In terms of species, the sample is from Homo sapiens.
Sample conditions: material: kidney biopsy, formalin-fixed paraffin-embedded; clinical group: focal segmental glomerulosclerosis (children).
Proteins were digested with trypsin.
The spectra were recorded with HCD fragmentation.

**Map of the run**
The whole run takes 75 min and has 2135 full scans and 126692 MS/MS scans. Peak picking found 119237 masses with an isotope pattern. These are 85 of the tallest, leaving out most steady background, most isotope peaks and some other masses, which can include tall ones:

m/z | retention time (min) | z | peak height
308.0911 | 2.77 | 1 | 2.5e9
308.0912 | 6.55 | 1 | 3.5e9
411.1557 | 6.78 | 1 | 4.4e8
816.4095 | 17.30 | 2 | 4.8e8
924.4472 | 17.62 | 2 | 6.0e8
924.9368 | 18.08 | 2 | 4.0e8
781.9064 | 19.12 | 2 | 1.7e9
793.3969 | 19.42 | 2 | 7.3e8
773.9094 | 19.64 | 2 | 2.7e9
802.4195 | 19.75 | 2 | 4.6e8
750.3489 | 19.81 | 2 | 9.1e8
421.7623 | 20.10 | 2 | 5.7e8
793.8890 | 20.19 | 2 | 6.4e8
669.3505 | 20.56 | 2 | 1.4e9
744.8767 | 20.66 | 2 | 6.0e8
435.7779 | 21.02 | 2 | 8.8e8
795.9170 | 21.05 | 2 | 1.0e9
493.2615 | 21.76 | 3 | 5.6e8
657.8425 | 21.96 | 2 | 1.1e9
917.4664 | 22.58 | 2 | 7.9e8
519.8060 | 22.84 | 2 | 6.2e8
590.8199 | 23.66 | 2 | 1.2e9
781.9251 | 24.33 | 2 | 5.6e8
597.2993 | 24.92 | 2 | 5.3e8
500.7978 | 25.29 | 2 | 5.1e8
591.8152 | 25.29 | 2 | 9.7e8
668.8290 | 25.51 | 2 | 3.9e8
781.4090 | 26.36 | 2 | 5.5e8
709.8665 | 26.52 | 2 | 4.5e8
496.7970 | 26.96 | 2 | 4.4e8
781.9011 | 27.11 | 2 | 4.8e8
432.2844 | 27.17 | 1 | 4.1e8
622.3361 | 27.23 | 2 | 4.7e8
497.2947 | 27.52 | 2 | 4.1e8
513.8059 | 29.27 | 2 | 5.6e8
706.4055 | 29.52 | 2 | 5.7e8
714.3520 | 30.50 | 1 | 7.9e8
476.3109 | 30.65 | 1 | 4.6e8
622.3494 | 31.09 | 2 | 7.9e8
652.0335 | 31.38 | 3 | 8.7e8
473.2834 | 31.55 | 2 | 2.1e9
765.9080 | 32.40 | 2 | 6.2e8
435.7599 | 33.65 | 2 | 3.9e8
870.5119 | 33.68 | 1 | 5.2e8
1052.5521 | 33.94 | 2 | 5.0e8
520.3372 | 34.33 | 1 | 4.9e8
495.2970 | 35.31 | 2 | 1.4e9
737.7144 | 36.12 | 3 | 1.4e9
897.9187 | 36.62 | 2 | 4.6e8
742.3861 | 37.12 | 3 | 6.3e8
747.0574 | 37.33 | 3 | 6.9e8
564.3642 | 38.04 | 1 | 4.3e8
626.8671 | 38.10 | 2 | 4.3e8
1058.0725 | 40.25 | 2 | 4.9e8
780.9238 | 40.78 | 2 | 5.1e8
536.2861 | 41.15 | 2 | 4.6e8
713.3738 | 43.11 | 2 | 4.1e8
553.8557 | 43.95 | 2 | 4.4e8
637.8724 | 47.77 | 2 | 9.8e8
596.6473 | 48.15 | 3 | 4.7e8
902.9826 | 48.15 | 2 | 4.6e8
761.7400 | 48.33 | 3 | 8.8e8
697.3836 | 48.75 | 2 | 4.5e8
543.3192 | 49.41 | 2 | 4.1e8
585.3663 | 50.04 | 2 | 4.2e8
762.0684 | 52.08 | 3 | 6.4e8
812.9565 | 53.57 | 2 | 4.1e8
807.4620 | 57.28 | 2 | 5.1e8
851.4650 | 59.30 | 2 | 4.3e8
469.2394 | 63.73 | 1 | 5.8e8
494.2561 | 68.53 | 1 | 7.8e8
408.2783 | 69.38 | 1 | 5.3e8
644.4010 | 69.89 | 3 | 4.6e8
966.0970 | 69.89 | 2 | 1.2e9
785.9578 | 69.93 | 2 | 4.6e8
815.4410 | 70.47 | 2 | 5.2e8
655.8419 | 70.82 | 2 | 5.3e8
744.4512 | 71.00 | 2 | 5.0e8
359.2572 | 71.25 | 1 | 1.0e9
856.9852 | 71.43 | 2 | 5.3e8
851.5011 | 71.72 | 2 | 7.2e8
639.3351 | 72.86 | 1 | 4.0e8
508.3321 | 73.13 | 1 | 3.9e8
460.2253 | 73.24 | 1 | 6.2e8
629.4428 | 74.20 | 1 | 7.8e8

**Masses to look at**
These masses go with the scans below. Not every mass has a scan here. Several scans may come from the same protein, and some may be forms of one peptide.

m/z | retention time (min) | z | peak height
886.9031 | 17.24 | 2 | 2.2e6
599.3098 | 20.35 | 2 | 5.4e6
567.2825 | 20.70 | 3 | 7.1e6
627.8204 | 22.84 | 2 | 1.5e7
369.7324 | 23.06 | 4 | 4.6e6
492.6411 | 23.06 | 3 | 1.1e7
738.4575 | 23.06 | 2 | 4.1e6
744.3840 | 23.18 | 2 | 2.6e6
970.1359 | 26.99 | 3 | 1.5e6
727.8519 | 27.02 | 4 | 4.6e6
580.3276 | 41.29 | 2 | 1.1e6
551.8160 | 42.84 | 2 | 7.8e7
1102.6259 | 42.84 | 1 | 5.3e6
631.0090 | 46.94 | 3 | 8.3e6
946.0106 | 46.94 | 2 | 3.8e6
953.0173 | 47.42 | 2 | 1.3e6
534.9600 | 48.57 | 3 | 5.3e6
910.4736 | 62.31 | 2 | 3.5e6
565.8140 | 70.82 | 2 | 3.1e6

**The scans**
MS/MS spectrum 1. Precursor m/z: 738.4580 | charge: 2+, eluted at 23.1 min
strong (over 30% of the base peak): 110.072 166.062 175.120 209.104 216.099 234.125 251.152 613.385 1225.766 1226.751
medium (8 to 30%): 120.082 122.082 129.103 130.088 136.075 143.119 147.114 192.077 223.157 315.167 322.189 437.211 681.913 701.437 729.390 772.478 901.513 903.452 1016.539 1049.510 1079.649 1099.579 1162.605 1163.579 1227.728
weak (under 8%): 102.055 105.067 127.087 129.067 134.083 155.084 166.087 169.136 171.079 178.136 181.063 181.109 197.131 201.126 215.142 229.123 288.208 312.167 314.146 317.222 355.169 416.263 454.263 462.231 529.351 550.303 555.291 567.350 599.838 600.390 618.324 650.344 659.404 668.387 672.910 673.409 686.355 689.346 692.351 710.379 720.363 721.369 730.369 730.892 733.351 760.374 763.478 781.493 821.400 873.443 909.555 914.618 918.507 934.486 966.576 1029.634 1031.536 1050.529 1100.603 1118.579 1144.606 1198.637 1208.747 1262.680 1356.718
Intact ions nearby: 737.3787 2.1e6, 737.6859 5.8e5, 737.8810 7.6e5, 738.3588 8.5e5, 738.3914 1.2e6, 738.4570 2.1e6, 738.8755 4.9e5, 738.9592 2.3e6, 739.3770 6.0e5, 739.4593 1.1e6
Identified fragments:
y1	147.114
y3	317.222
y6	659.404
y7	772.478
y8	914.618
y9	1029.634
y11	1225.766
y11^2	613.385
y12^2	681.913
b2	251.152
y1-18	129.103
y1-17	130.088
y11-17	1208.747
y12-18^2	672.910
y12-17^2	673.409
b8-17	901.513
a2	223.157
int PVDK(+14.02)L	567.350
imm H	110.072
Call: IHPVDK(+14.02)LTIQGLK
Chance of being right: 85%
Alternative assignments: something else (15%)

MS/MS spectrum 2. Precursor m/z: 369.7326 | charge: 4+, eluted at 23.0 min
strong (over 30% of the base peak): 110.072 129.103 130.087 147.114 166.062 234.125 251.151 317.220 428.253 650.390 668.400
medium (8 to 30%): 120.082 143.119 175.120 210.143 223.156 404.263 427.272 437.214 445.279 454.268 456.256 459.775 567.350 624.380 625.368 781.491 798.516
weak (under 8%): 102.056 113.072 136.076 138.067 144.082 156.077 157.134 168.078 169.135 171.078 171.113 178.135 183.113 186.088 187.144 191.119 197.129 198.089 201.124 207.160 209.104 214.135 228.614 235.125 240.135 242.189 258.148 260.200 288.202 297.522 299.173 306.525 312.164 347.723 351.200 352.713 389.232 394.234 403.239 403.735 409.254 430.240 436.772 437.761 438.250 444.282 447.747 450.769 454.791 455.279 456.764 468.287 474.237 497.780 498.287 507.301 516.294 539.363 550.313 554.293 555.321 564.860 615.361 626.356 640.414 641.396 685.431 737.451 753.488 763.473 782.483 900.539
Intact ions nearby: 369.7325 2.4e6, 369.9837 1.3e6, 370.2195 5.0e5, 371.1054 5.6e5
Same neutral mass as scan 1, in a different charge state and at about the same time. Recurring here: scan 1's b2, y1 and y3.
Identified fragments:
y1	147.114
y2	260.200
y3	317.220
y4	445.279
y10^2	564.860
b2	251.151
b6^2	352.713
b7^2	409.254
b8^2	459.775
y1-18	129.103
y1-17	130.087
y2-18	242.189
y4-18	427.272
y4-17	428.253
y6-18	641.396
b8-18	900.539
b8-18^2	450.769
b9-18^2	507.301
a2	223.156
int IQG	299.173
int PVDK(+14.02)	454.268
int PVDK(+14.02)L	567.350
int PVDK(+14.02)LT	668.400
imm H	110.072
Call: IHPVDK(+14.02)LTIQGLK
Chance of being right: 65%
Alternative assignments: IHPVD(+14.02)KLTIQGLK (20%); something else (15%)

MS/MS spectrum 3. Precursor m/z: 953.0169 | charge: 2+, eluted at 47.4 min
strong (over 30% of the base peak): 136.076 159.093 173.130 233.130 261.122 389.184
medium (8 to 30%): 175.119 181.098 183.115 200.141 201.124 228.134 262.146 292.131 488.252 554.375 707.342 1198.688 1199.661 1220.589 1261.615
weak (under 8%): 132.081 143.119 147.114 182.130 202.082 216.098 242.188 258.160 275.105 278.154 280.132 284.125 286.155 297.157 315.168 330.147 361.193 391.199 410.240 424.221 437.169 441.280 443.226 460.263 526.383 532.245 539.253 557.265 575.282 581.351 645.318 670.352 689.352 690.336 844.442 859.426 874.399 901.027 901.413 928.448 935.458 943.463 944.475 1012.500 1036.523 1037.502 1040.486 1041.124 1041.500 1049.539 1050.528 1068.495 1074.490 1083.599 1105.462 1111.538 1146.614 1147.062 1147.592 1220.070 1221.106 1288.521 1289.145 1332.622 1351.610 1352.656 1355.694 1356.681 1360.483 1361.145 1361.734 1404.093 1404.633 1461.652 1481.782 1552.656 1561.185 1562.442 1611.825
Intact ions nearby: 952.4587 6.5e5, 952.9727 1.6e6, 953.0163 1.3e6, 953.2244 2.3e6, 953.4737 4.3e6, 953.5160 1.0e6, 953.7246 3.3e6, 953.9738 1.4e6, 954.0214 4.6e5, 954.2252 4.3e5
Identified fragments: no assignments
Call: unassigned

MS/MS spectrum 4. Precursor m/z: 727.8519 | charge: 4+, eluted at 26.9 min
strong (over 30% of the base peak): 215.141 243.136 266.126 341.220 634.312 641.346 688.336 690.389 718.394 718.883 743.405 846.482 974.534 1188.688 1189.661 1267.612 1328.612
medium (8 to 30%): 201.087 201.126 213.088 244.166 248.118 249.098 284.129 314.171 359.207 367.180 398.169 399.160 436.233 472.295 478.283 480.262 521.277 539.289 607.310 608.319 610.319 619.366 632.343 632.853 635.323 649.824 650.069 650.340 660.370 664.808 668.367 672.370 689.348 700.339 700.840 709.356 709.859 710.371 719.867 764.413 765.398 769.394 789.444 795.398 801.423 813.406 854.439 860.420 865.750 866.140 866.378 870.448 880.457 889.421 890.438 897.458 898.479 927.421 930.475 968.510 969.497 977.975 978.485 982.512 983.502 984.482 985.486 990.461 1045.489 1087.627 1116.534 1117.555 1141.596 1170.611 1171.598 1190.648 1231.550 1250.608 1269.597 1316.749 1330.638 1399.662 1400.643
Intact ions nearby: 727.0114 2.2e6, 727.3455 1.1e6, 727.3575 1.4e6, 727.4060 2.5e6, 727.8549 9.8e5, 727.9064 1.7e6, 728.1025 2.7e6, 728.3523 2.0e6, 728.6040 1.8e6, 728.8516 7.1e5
Identified fragments:
y2	244.166
y3	341.220
y4	478.283
y6	769.394
y7	870.448
y8	985.486
y11	1267.612
y11^2	634.312
y17^2	977.975
y23^3	865.750
y24^3	889.421
b2	243.136
b3	314.171
b12	1250.608
a2	215.141
int DPGQ	398.169
int PK(+14.02)GEFD	688.336
y17^2 13C	978.485
Call: LEAPDADELPK(+14.02)GEFDPGQDTYQHPPK
Chance of being right: 20%
Alternative assignments: LEAPDADELPKGE(+14.02)FDPGQDTYQHPPK (10%); LEAPDADELPKGEFD(+14.02)PGQDTYQHPPK (5%); something else (65%)

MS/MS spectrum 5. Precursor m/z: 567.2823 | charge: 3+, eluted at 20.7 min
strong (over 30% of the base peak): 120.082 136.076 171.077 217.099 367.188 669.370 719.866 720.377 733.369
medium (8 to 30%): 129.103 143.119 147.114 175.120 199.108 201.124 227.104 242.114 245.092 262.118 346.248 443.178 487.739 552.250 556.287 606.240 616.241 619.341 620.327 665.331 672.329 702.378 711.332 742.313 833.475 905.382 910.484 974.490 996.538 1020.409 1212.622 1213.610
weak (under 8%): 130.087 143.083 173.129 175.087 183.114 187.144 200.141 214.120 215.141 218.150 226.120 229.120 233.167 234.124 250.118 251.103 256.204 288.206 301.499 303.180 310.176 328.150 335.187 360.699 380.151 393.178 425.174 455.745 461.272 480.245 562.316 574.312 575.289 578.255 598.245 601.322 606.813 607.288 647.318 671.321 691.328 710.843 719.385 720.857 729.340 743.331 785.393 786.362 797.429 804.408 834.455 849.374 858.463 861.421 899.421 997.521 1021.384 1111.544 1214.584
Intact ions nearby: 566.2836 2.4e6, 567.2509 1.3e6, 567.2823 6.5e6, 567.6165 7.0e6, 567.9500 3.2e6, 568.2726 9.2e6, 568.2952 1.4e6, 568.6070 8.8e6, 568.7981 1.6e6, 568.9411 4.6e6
Identified fragments:
y1	147.114
y3	346.248
y4	461.272
y5	562.316
y6	619.341
y6^2	310.176
y7	720.377
y7^2	360.699
y8	833.475
y9	996.538
y10	1111.544
y10^2	556.287
y11	1212.622
y11^2	606.813
y12^2	671.321
y13^2	719.866
b2	262.118
y1-18	129.103
y1-17	130.087
y6-18	601.322
y7-18	702.378
y13-18^2	710.843
y13-17^2	711.332
b2-17	245.092
a2	234.124
int PET	328.150
int PETD	443.178
int PETDY	606.240
imm F	120.082
imm Y	136.076
Call: FNPETDYLTGTDGK(+14.02)K
Chance of being right: 85%
Alternative assignments: something else (15%)

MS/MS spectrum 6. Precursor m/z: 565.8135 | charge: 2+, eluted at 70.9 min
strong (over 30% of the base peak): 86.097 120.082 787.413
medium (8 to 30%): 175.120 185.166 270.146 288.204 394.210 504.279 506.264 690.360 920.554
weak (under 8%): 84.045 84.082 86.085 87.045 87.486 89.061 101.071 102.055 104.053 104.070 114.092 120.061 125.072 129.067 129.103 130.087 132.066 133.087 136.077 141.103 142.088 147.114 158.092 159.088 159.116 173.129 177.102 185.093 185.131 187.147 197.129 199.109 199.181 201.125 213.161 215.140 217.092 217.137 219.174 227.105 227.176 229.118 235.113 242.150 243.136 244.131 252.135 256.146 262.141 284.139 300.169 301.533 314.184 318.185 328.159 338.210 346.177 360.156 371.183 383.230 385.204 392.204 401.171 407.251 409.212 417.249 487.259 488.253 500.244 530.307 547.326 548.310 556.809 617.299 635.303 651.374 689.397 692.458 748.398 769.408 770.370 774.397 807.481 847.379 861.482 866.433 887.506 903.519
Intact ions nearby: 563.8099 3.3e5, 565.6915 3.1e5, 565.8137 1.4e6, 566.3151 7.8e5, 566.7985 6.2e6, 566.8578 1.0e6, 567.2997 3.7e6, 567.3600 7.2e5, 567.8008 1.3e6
Identified fragments:
y1	147.114
y2	262.141
y3	409.212
y4	506.264
y5	635.303
y6	748.398
y7	861.482
b1	142.088
b2	270.146
b3	383.230
y1-18	129.103
y1-17	130.087
y2-18	244.131
y4-18	488.253
y5-18	617.299
b2-18	252.135
a1	114.092
a2	242.150
parent-18^2	556.809
int EP-28	199.109
int LL-28	199.181
int LE-28	215.140
int EP	227.105
int LL	227.176
int LE	243.136
int PFD	360.156
int LEPF	487.259
imm E-18	84.045
imm K-17	84.082
imm L/I	86.097
imm Q	101.071
imm E	102.055
imm F	120.082
Call: (+27.99)-LQLLEPFDK
Chance of being right: 90%

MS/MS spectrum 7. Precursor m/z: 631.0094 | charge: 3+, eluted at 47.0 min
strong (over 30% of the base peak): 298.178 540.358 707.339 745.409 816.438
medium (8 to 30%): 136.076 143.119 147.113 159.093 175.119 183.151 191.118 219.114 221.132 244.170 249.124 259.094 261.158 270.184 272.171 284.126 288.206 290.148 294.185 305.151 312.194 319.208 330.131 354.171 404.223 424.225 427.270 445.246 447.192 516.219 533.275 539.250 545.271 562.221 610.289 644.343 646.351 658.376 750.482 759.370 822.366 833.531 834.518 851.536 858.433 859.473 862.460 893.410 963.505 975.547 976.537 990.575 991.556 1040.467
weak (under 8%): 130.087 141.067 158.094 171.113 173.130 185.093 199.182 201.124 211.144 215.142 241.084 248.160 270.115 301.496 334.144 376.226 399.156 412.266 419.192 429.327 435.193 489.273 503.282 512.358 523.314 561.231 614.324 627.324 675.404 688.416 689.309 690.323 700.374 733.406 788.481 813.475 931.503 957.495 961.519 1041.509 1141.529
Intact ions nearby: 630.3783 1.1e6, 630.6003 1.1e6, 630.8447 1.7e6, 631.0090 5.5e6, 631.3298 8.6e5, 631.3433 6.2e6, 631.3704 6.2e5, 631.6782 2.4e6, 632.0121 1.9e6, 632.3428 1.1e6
Identified fragments:
y1	147.113
y2	261.158
y3	424.225
y4	539.250
y5	610.289
y6	707.339
y6^2	354.171
y7	822.366
y8	893.410
y9	1040.467
y10	1141.529
b4	427.270
b5	540.358
b6^2	319.208
b7	750.482
b8	851.536
y1-17	130.087
y6-17	690.323
b5-17	523.314
b8-18	833.531
b8-17	834.518
a5	512.358
int ADP	284.126
int PLT-18	294.185
int PLT	312.194
int FAD	334.144
int DPAD	399.156
int TFAD	435.193
int PADY	447.192
int PADYN	561.231
imm Y	136.076
Call: KQGLLPLTFADPADYNK
Chance of being right: 99%

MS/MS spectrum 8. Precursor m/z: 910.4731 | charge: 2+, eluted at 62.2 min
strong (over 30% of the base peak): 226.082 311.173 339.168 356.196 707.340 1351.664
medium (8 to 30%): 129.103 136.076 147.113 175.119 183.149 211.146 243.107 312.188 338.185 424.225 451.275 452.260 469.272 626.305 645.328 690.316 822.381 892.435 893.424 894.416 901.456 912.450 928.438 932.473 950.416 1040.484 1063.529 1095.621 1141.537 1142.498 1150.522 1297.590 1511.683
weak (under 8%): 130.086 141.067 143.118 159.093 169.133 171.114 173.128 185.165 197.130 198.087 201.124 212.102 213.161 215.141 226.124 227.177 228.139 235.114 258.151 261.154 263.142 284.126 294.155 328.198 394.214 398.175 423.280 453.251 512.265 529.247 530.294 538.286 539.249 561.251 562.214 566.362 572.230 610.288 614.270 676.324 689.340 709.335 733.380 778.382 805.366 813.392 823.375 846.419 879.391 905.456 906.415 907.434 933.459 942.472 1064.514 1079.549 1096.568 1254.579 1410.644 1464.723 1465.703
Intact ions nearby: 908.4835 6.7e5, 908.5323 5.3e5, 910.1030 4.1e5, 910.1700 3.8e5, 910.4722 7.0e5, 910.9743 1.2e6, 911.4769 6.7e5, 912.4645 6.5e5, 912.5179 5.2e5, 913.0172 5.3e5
Identified fragments:
y1	147.113
y2	261.154
y3	424.225
y4	539.249
y5	610.288
y6	707.340
y7	822.381
y9	1040.484
y10	1141.537
y11	1254.579
y12	1351.664
y12^2	676.324
y13	1464.723
b2	243.107
b3	356.196
b4	469.272
y1-18	129.103
y1-17	130.086
y6-18	689.340
y6-17	690.316
b2-17	226.082
b3-18	338.185
b3-17	339.168
b4-18	451.275
b4-17	452.260
b10-17	1096.568
a3	328.198
parent-18^2	901.456
int GL-28	143.118
int GL	171.114
int LP-28	183.149
int LT-18	197.130
int LP	211.146
int LT	215.141
int LL	227.177
int ADP	284.126
int PLTFAD	645.328
imm Y	136.076
Call: (+57.02)-QGLLPLTFADPADYNK
Chance of being right: 35%
Alternative assignments: something else (65%)

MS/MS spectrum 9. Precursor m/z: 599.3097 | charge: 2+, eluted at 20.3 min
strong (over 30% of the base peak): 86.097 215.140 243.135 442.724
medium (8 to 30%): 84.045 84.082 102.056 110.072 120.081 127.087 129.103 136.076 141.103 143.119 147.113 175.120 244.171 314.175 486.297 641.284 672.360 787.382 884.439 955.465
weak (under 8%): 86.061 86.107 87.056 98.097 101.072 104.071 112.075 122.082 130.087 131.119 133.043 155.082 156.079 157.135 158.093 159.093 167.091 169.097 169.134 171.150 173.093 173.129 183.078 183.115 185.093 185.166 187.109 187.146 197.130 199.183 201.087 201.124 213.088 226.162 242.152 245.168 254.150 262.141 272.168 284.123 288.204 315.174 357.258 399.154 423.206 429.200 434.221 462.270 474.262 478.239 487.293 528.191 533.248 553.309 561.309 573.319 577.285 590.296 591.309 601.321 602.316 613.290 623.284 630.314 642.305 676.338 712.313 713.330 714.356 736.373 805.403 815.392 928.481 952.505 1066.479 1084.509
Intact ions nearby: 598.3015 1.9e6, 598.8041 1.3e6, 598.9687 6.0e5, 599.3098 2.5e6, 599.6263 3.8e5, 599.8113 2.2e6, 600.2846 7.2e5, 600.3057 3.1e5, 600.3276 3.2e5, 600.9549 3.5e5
Identified fragments:
y1	147.113
y4	486.297
y5	601.321
y6	672.360
y7	787.382
y8	884.439
y8^2	442.724
y9	955.465
y9^2	478.239
y10	1084.509
b2	243.135
b3	314.175
b7	712.313
y1-18	129.103
y1-17	130.087
a2	215.140
parent-18^2	590.296
int AP-28	141.103
int AP	169.097
int EA-28	173.093
int EA-18	183.078
int PD-28	185.093
int EA	201.087
int PD	213.088
int APD	284.123
int PDAD	399.154
int ADEL	429.200
int PDADEL	641.284
imm E-18	84.045
imm K-17	84.082
imm L/I	86.097
imm E	102.056
Call: LEAPDADELPK
Chance of being right: 99%

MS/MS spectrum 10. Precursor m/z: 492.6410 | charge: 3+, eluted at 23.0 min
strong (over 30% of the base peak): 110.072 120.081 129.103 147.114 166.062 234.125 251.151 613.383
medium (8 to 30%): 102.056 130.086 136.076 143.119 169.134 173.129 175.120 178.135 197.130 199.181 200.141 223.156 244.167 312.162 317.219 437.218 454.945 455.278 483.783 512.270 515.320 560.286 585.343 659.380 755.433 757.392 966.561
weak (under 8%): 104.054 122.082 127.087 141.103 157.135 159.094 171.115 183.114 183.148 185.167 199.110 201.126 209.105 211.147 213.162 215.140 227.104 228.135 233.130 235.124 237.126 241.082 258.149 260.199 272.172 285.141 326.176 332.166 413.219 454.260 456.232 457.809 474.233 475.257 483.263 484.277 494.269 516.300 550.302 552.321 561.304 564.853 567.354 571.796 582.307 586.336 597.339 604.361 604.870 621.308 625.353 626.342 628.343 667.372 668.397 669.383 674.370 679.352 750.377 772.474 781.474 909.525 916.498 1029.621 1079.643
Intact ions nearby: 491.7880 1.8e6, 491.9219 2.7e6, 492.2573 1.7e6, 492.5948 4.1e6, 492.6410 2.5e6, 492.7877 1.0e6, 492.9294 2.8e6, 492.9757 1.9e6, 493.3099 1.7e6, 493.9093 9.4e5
Same neutral mass as scan 1, in a different charge state and at about the same time. The peaks in common include that scan's b2, y1, y3, y9 and y11^2.
Identified fragments:
y1	147.114
y2	260.199
y3	317.219
y8^2	457.809
y9	1029.621
y9^2	515.320
y10^2	564.853
y11^2	613.383
y12^3	454.945
b2	251.151
y1-18	129.103
y1-17	130.086
y11-17^2	604.870
a2	223.156
int PVDK(+14.02)L	567.354
int PVDK(+14.02)LT	668.397
imm H	110.072
y12^3 13C	455.278
Call: IHPVDK(+14.02)LTIQGLK
Chance of being right: 80%
Alternative assignments: IHPVD(+14.02)KLTIQGLK (5%); something else (15%)

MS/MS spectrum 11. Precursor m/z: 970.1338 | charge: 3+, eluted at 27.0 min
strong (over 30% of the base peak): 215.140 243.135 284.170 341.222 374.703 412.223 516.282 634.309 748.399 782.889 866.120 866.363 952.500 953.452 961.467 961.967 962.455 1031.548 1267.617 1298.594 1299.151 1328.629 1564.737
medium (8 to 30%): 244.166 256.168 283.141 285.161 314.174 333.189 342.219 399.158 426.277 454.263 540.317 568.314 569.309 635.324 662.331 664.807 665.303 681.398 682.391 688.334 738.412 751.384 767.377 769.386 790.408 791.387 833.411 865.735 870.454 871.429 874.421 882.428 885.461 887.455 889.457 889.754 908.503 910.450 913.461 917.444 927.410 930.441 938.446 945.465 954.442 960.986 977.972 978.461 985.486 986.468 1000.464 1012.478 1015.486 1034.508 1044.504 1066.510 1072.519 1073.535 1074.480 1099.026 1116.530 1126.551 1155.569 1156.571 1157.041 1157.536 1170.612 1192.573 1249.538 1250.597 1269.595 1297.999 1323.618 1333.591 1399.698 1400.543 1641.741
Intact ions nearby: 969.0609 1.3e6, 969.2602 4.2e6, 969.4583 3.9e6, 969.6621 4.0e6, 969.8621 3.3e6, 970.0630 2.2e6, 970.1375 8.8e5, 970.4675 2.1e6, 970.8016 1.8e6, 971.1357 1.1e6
Identified fragments:
y2	244.166
y3	341.222
y6	769.386
y7	870.454
y8	985.486
y11	1267.617
y11^2	634.309
y17^2	977.972
y18^2	1034.508
y19^2	1099.026
y23^3	865.735
b2	243.135
b3	314.174
b9	954.442
b15	1641.741
b18^2	962.455
y11-17	1250.597
b18-18^2	953.452
a2	215.140
int PGQ	283.141
int PK(+14.02)GEFD	688.334
Call: LEAPDADELPK(+14.02)GEFDPGQDTYQHPPK
Chance of being right: 25%
Alternative assignments: LEAPDADELPKGE(+14.02)FDPGQDTYQHPPK (10%); LEAPDADELPKGEFD(+14.02)PGQDTYQHPPK (5%); something else (60%)

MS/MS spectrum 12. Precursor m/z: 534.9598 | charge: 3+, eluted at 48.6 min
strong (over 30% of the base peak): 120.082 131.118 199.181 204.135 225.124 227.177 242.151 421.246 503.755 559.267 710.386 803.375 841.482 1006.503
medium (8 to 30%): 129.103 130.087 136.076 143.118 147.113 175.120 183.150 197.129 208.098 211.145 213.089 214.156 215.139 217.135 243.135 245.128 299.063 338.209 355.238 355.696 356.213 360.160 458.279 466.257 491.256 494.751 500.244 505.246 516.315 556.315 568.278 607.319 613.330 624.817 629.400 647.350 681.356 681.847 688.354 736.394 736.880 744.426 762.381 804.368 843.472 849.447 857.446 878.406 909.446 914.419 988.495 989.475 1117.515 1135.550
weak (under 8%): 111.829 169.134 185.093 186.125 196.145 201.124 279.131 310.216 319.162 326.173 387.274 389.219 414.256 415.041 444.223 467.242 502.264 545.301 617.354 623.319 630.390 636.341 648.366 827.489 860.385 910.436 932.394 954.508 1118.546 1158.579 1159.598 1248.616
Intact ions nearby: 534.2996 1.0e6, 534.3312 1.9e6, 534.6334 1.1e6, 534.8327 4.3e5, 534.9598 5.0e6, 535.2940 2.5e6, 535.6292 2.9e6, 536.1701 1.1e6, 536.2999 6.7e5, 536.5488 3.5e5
Identified fragments:
y1	147.113
y2	204.135
y3	319.162
y4	505.246
y5	647.350
y6	762.381
y7	909.446
y8	1006.503
y8^2	503.755
y9	1135.550
y9^2	568.278
y10	1248.616
y10^2	624.817
y11^2	681.356
b2	242.151
b3	355.238
b7	841.482
y1-18	129.103
y1-17	130.087
y2-18	186.125
y8-18	988.495
y8-17	989.475
y8-18^2	494.751
y9-18	1117.515
y9-18^2	559.267
y12-18^2	736.394
y12-17^2	736.880
b2-17	225.124
b3-17	338.209
a2	214.156
int LL-28	199.181
int LE-28	215.139
int PF-28	217.135
int LL	227.177
int LE	243.135
int PF	245.128
int PFD	360.160
int DK(+14.02)W	444.223
int PFDK(+14.02)	502.264
int PFDK(+14.02)WD	803.375
imm F	120.082
Call: LQLLEPFDK(+14.02)WDGK
Chance of being right: 90%

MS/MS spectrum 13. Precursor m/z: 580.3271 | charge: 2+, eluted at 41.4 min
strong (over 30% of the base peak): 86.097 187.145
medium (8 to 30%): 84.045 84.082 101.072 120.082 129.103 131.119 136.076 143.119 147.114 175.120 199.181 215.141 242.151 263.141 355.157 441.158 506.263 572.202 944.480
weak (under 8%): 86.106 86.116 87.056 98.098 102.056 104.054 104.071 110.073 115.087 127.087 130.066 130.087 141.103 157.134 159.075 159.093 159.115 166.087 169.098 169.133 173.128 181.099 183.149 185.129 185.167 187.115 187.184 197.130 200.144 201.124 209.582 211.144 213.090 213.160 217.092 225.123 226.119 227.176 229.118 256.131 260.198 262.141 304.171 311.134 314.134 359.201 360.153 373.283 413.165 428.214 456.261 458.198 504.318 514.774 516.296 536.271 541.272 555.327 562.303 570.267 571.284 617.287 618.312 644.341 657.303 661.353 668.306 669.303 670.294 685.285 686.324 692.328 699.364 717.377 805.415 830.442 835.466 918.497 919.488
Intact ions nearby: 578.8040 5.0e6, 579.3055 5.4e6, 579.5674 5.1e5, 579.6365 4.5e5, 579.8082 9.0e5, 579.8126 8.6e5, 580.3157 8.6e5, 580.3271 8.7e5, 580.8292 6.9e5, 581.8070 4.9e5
Against scan 6, the neutral mass is about 29.03 Da heavier. The peaks in common include scan 6's y1, y2 and y4.
Identified fragments:
y1	147.114
y2	262.141
y4	506.263
y5	692.328
y6	805.415
y7	918.497
b2	242.151
y1-18	129.103
y1-17	130.087
y8-18^2	514.774
b2-17	225.123
imm Q-17	84.045
imm K-17	84.082
imm L/I	86.097
imm Q	101.072
imm F	120.082
Call: LQLLE(+57.02)PFDK
Chance of being right: 75%
Alternative assignments: something else (25%)

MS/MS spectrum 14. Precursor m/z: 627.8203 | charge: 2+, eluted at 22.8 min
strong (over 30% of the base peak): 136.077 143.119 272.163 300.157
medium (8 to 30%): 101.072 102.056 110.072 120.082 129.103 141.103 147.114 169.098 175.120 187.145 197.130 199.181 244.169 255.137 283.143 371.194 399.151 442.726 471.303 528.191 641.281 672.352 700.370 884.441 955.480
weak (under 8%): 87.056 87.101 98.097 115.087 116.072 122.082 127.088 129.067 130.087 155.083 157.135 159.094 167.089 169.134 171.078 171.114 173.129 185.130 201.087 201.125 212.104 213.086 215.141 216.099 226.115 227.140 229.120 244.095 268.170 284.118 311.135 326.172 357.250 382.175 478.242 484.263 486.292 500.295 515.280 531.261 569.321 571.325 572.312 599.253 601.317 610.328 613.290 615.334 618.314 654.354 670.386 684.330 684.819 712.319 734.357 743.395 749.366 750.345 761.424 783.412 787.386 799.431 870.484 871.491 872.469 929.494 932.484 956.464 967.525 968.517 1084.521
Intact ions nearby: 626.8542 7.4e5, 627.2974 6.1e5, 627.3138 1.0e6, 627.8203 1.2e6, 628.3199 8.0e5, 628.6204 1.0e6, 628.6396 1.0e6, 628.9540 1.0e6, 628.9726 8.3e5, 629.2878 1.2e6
Relative to scan 9, this peptide measures about 57.02 Da heavier. The peaks in common include scan 9's y5, y6, y7, y8, y8^2, y9, y9^2 and y10. Shifted by that mass: scan 9's b2 to 300.157, b3 to 371.194.
Identified fragments:
y1	147.114
y2	244.169
y3	357.250
y4	486.292
y5	601.317
y6	672.352
y7	787.386
y8	884.441
y8^2	442.726
y9	955.480
y9^2	478.242
y10	1084.521
b1	171.114
b2	300.157
b3	371.194
y1-18	129.103
y1-17	130.087
y2-17	227.140
y6-18	654.354
a1	143.119
a2	272.163
int PDAD	399.151
int PDADEL	641.281
imm E	102.056
Call: (+57.02)-LEAPDADELPK
Chance of being right: 80%
Alternative assignments: something else (20%)

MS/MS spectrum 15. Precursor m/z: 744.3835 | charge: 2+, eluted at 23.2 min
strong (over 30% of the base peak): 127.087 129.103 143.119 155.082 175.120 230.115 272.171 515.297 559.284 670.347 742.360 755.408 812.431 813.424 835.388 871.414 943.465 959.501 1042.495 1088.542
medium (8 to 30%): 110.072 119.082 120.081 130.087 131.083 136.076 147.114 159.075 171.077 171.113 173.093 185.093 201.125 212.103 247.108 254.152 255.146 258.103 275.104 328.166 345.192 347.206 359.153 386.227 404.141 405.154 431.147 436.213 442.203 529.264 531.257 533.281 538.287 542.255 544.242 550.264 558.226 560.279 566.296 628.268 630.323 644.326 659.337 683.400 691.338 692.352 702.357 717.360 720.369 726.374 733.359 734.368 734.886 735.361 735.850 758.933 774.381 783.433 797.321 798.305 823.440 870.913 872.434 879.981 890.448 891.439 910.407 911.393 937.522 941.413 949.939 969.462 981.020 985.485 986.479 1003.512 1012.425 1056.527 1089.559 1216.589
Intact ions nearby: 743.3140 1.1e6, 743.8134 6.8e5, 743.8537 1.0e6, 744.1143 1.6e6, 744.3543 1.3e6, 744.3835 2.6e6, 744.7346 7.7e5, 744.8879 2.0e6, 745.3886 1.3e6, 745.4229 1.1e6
Identified fragments:
y1	175.120
y3	347.206
y5	559.284
y7	755.408
y8	812.431
y9	959.501
y10	1088.542
b2	171.113
b5	529.264
b7	733.359
y5-17	542.255
b3-18	254.152
a2	143.119
imm F	120.081
Call: AVTQEFGPVPDTAR
Chance of being right: 99%

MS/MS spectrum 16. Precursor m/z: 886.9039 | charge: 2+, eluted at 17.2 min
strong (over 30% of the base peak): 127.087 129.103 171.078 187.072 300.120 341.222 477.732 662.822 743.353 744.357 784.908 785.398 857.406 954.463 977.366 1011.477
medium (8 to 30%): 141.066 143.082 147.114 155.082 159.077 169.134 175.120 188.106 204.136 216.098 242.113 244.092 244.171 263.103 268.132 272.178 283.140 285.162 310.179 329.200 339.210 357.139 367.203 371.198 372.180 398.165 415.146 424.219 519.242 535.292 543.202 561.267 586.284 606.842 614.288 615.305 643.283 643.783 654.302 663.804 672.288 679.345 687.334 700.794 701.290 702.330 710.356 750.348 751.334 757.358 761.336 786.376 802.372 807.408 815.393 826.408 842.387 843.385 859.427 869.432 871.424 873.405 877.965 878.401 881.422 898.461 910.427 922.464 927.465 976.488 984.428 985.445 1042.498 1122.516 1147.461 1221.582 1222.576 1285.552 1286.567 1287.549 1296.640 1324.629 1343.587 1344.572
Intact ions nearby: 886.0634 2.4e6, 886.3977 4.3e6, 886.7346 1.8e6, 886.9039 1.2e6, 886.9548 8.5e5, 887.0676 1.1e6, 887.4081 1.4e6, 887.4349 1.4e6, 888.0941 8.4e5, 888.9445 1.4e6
Identified fragments:
y1	147.114
y3	341.222
y4	535.292
y6	826.408
y7	927.465
y8	1042.498
y10^2	614.288
y11	1324.629
y11^2	662.822
b2	187.072
y1-18	129.103
y7-17	910.427
y11-17^2	654.302
a2	159.077
parent-17^2	878.401
Call: GEFDPGQDTYQH(+57.02)PPK
Chance of being right: 90%

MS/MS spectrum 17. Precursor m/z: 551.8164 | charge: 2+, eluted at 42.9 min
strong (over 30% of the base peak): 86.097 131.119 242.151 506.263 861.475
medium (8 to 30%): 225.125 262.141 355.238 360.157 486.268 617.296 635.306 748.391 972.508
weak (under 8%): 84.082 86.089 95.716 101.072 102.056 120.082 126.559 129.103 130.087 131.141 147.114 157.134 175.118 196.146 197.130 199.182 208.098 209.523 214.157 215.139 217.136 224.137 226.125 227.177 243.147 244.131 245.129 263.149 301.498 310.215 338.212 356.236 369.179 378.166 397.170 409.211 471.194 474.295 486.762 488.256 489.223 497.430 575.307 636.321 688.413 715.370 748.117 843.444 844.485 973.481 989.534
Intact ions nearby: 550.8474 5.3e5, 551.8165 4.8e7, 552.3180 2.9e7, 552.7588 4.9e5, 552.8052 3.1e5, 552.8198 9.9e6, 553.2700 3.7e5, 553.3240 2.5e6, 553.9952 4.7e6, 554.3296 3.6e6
Against scan 6, this peptide measures about 27.99 Da lighter. Shared peaks include that scan's y1, y2, y3, y4, y5, y6 and y7. Moved by the same mass: scan 6's b2 to 242.151, b3 to 355.238.
Identified fragments:
y1	147.114
y2	262.141
y3	409.211
y4	506.263
y5	635.306
y6	748.391
y7	861.475
y8	989.534
b2	242.151
b3	355.238
y1-18	129.103
y1-17	130.087
y2-18	244.131
y4-18	488.256
y5-18	617.296
y8-17	972.508
y8-18^2	486.268
y8-17^2	486.762
b2-17	225.125
b3-17	338.212
a2	214.157
int LL-28	199.182
int PF-28	217.136
int LL	227.177
int PF	245.129
int PFD	360.157
imm K-17	84.082
imm L/I	86.097
imm Q	101.072
imm E	102.056
imm F	120.082
Call: LQLLEPFDK
Chance of being right: 99%

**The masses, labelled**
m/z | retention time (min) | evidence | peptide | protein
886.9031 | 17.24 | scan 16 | GEFDPGQDTYQH(+57.02)PPK | ACO2
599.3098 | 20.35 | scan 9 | LEAPDADELPK | ACO2
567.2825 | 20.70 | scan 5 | FNPETDYLTGTDGK(+14.02)K | ACO2
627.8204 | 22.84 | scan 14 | (+57.02)-LEAPDADELPK (uncertain) | ACO2, if the peptide is right
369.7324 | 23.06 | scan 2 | IHPVDK(+14.02)LTIQGLK (site uncertain) | ACO2
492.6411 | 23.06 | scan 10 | IHPVDK(+14.02)LTIQGLK (site uncertain) | ACO2
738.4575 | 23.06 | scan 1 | IHPVDK(+14.02)LTIQGLK | ACO2
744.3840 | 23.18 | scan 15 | AVTQEFGPVPDTAR | ACO2
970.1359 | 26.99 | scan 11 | LEAPDADELPK(+14.02)GEFDPGQDTYQHPPK (only a guess) | ACO2, if the peptide is right
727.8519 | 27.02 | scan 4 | LEAPDADELPK(+14.02)GEFDPGQDTYQHPPK (only a guess) | ACO2, if the peptide is right
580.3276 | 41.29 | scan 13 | LQLLE(+57.02)PFDK (uncertain) | ACO2, if the peptide is right
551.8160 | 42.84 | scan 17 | LQLLEPFDK | ACO2
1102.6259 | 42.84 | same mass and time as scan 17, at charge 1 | LQLLEPFDK | ACO2
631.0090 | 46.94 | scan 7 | KQGLLPLTFADPADYNK | ACO2
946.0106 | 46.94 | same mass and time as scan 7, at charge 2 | KQGLLPLTFADPADYNK | ACO2
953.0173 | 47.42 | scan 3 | unlabelled | -
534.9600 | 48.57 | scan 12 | LQLLEPFDK(+14.02)WDGK | ACO2
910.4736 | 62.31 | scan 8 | (+57.02)-QGLLPLTFADPADYNK (only a guess) | ACO2, if the peptide is right
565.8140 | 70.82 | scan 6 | (+27.99)-LQLLEPFDK | ACO2

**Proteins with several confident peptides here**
- Scans 1, 2, 5, 6, 7, 9, 10, 12, 15, 16 and 17: 8 peptides of Aconitate hydratase, mitochondrial (ACO2, Q99798). These scans cover residues 507-521, 524-549, 565-577, 635-648 and 701-730 of its 780 residues. Scans 4, 8, 11, 13 and 14 may belong here too.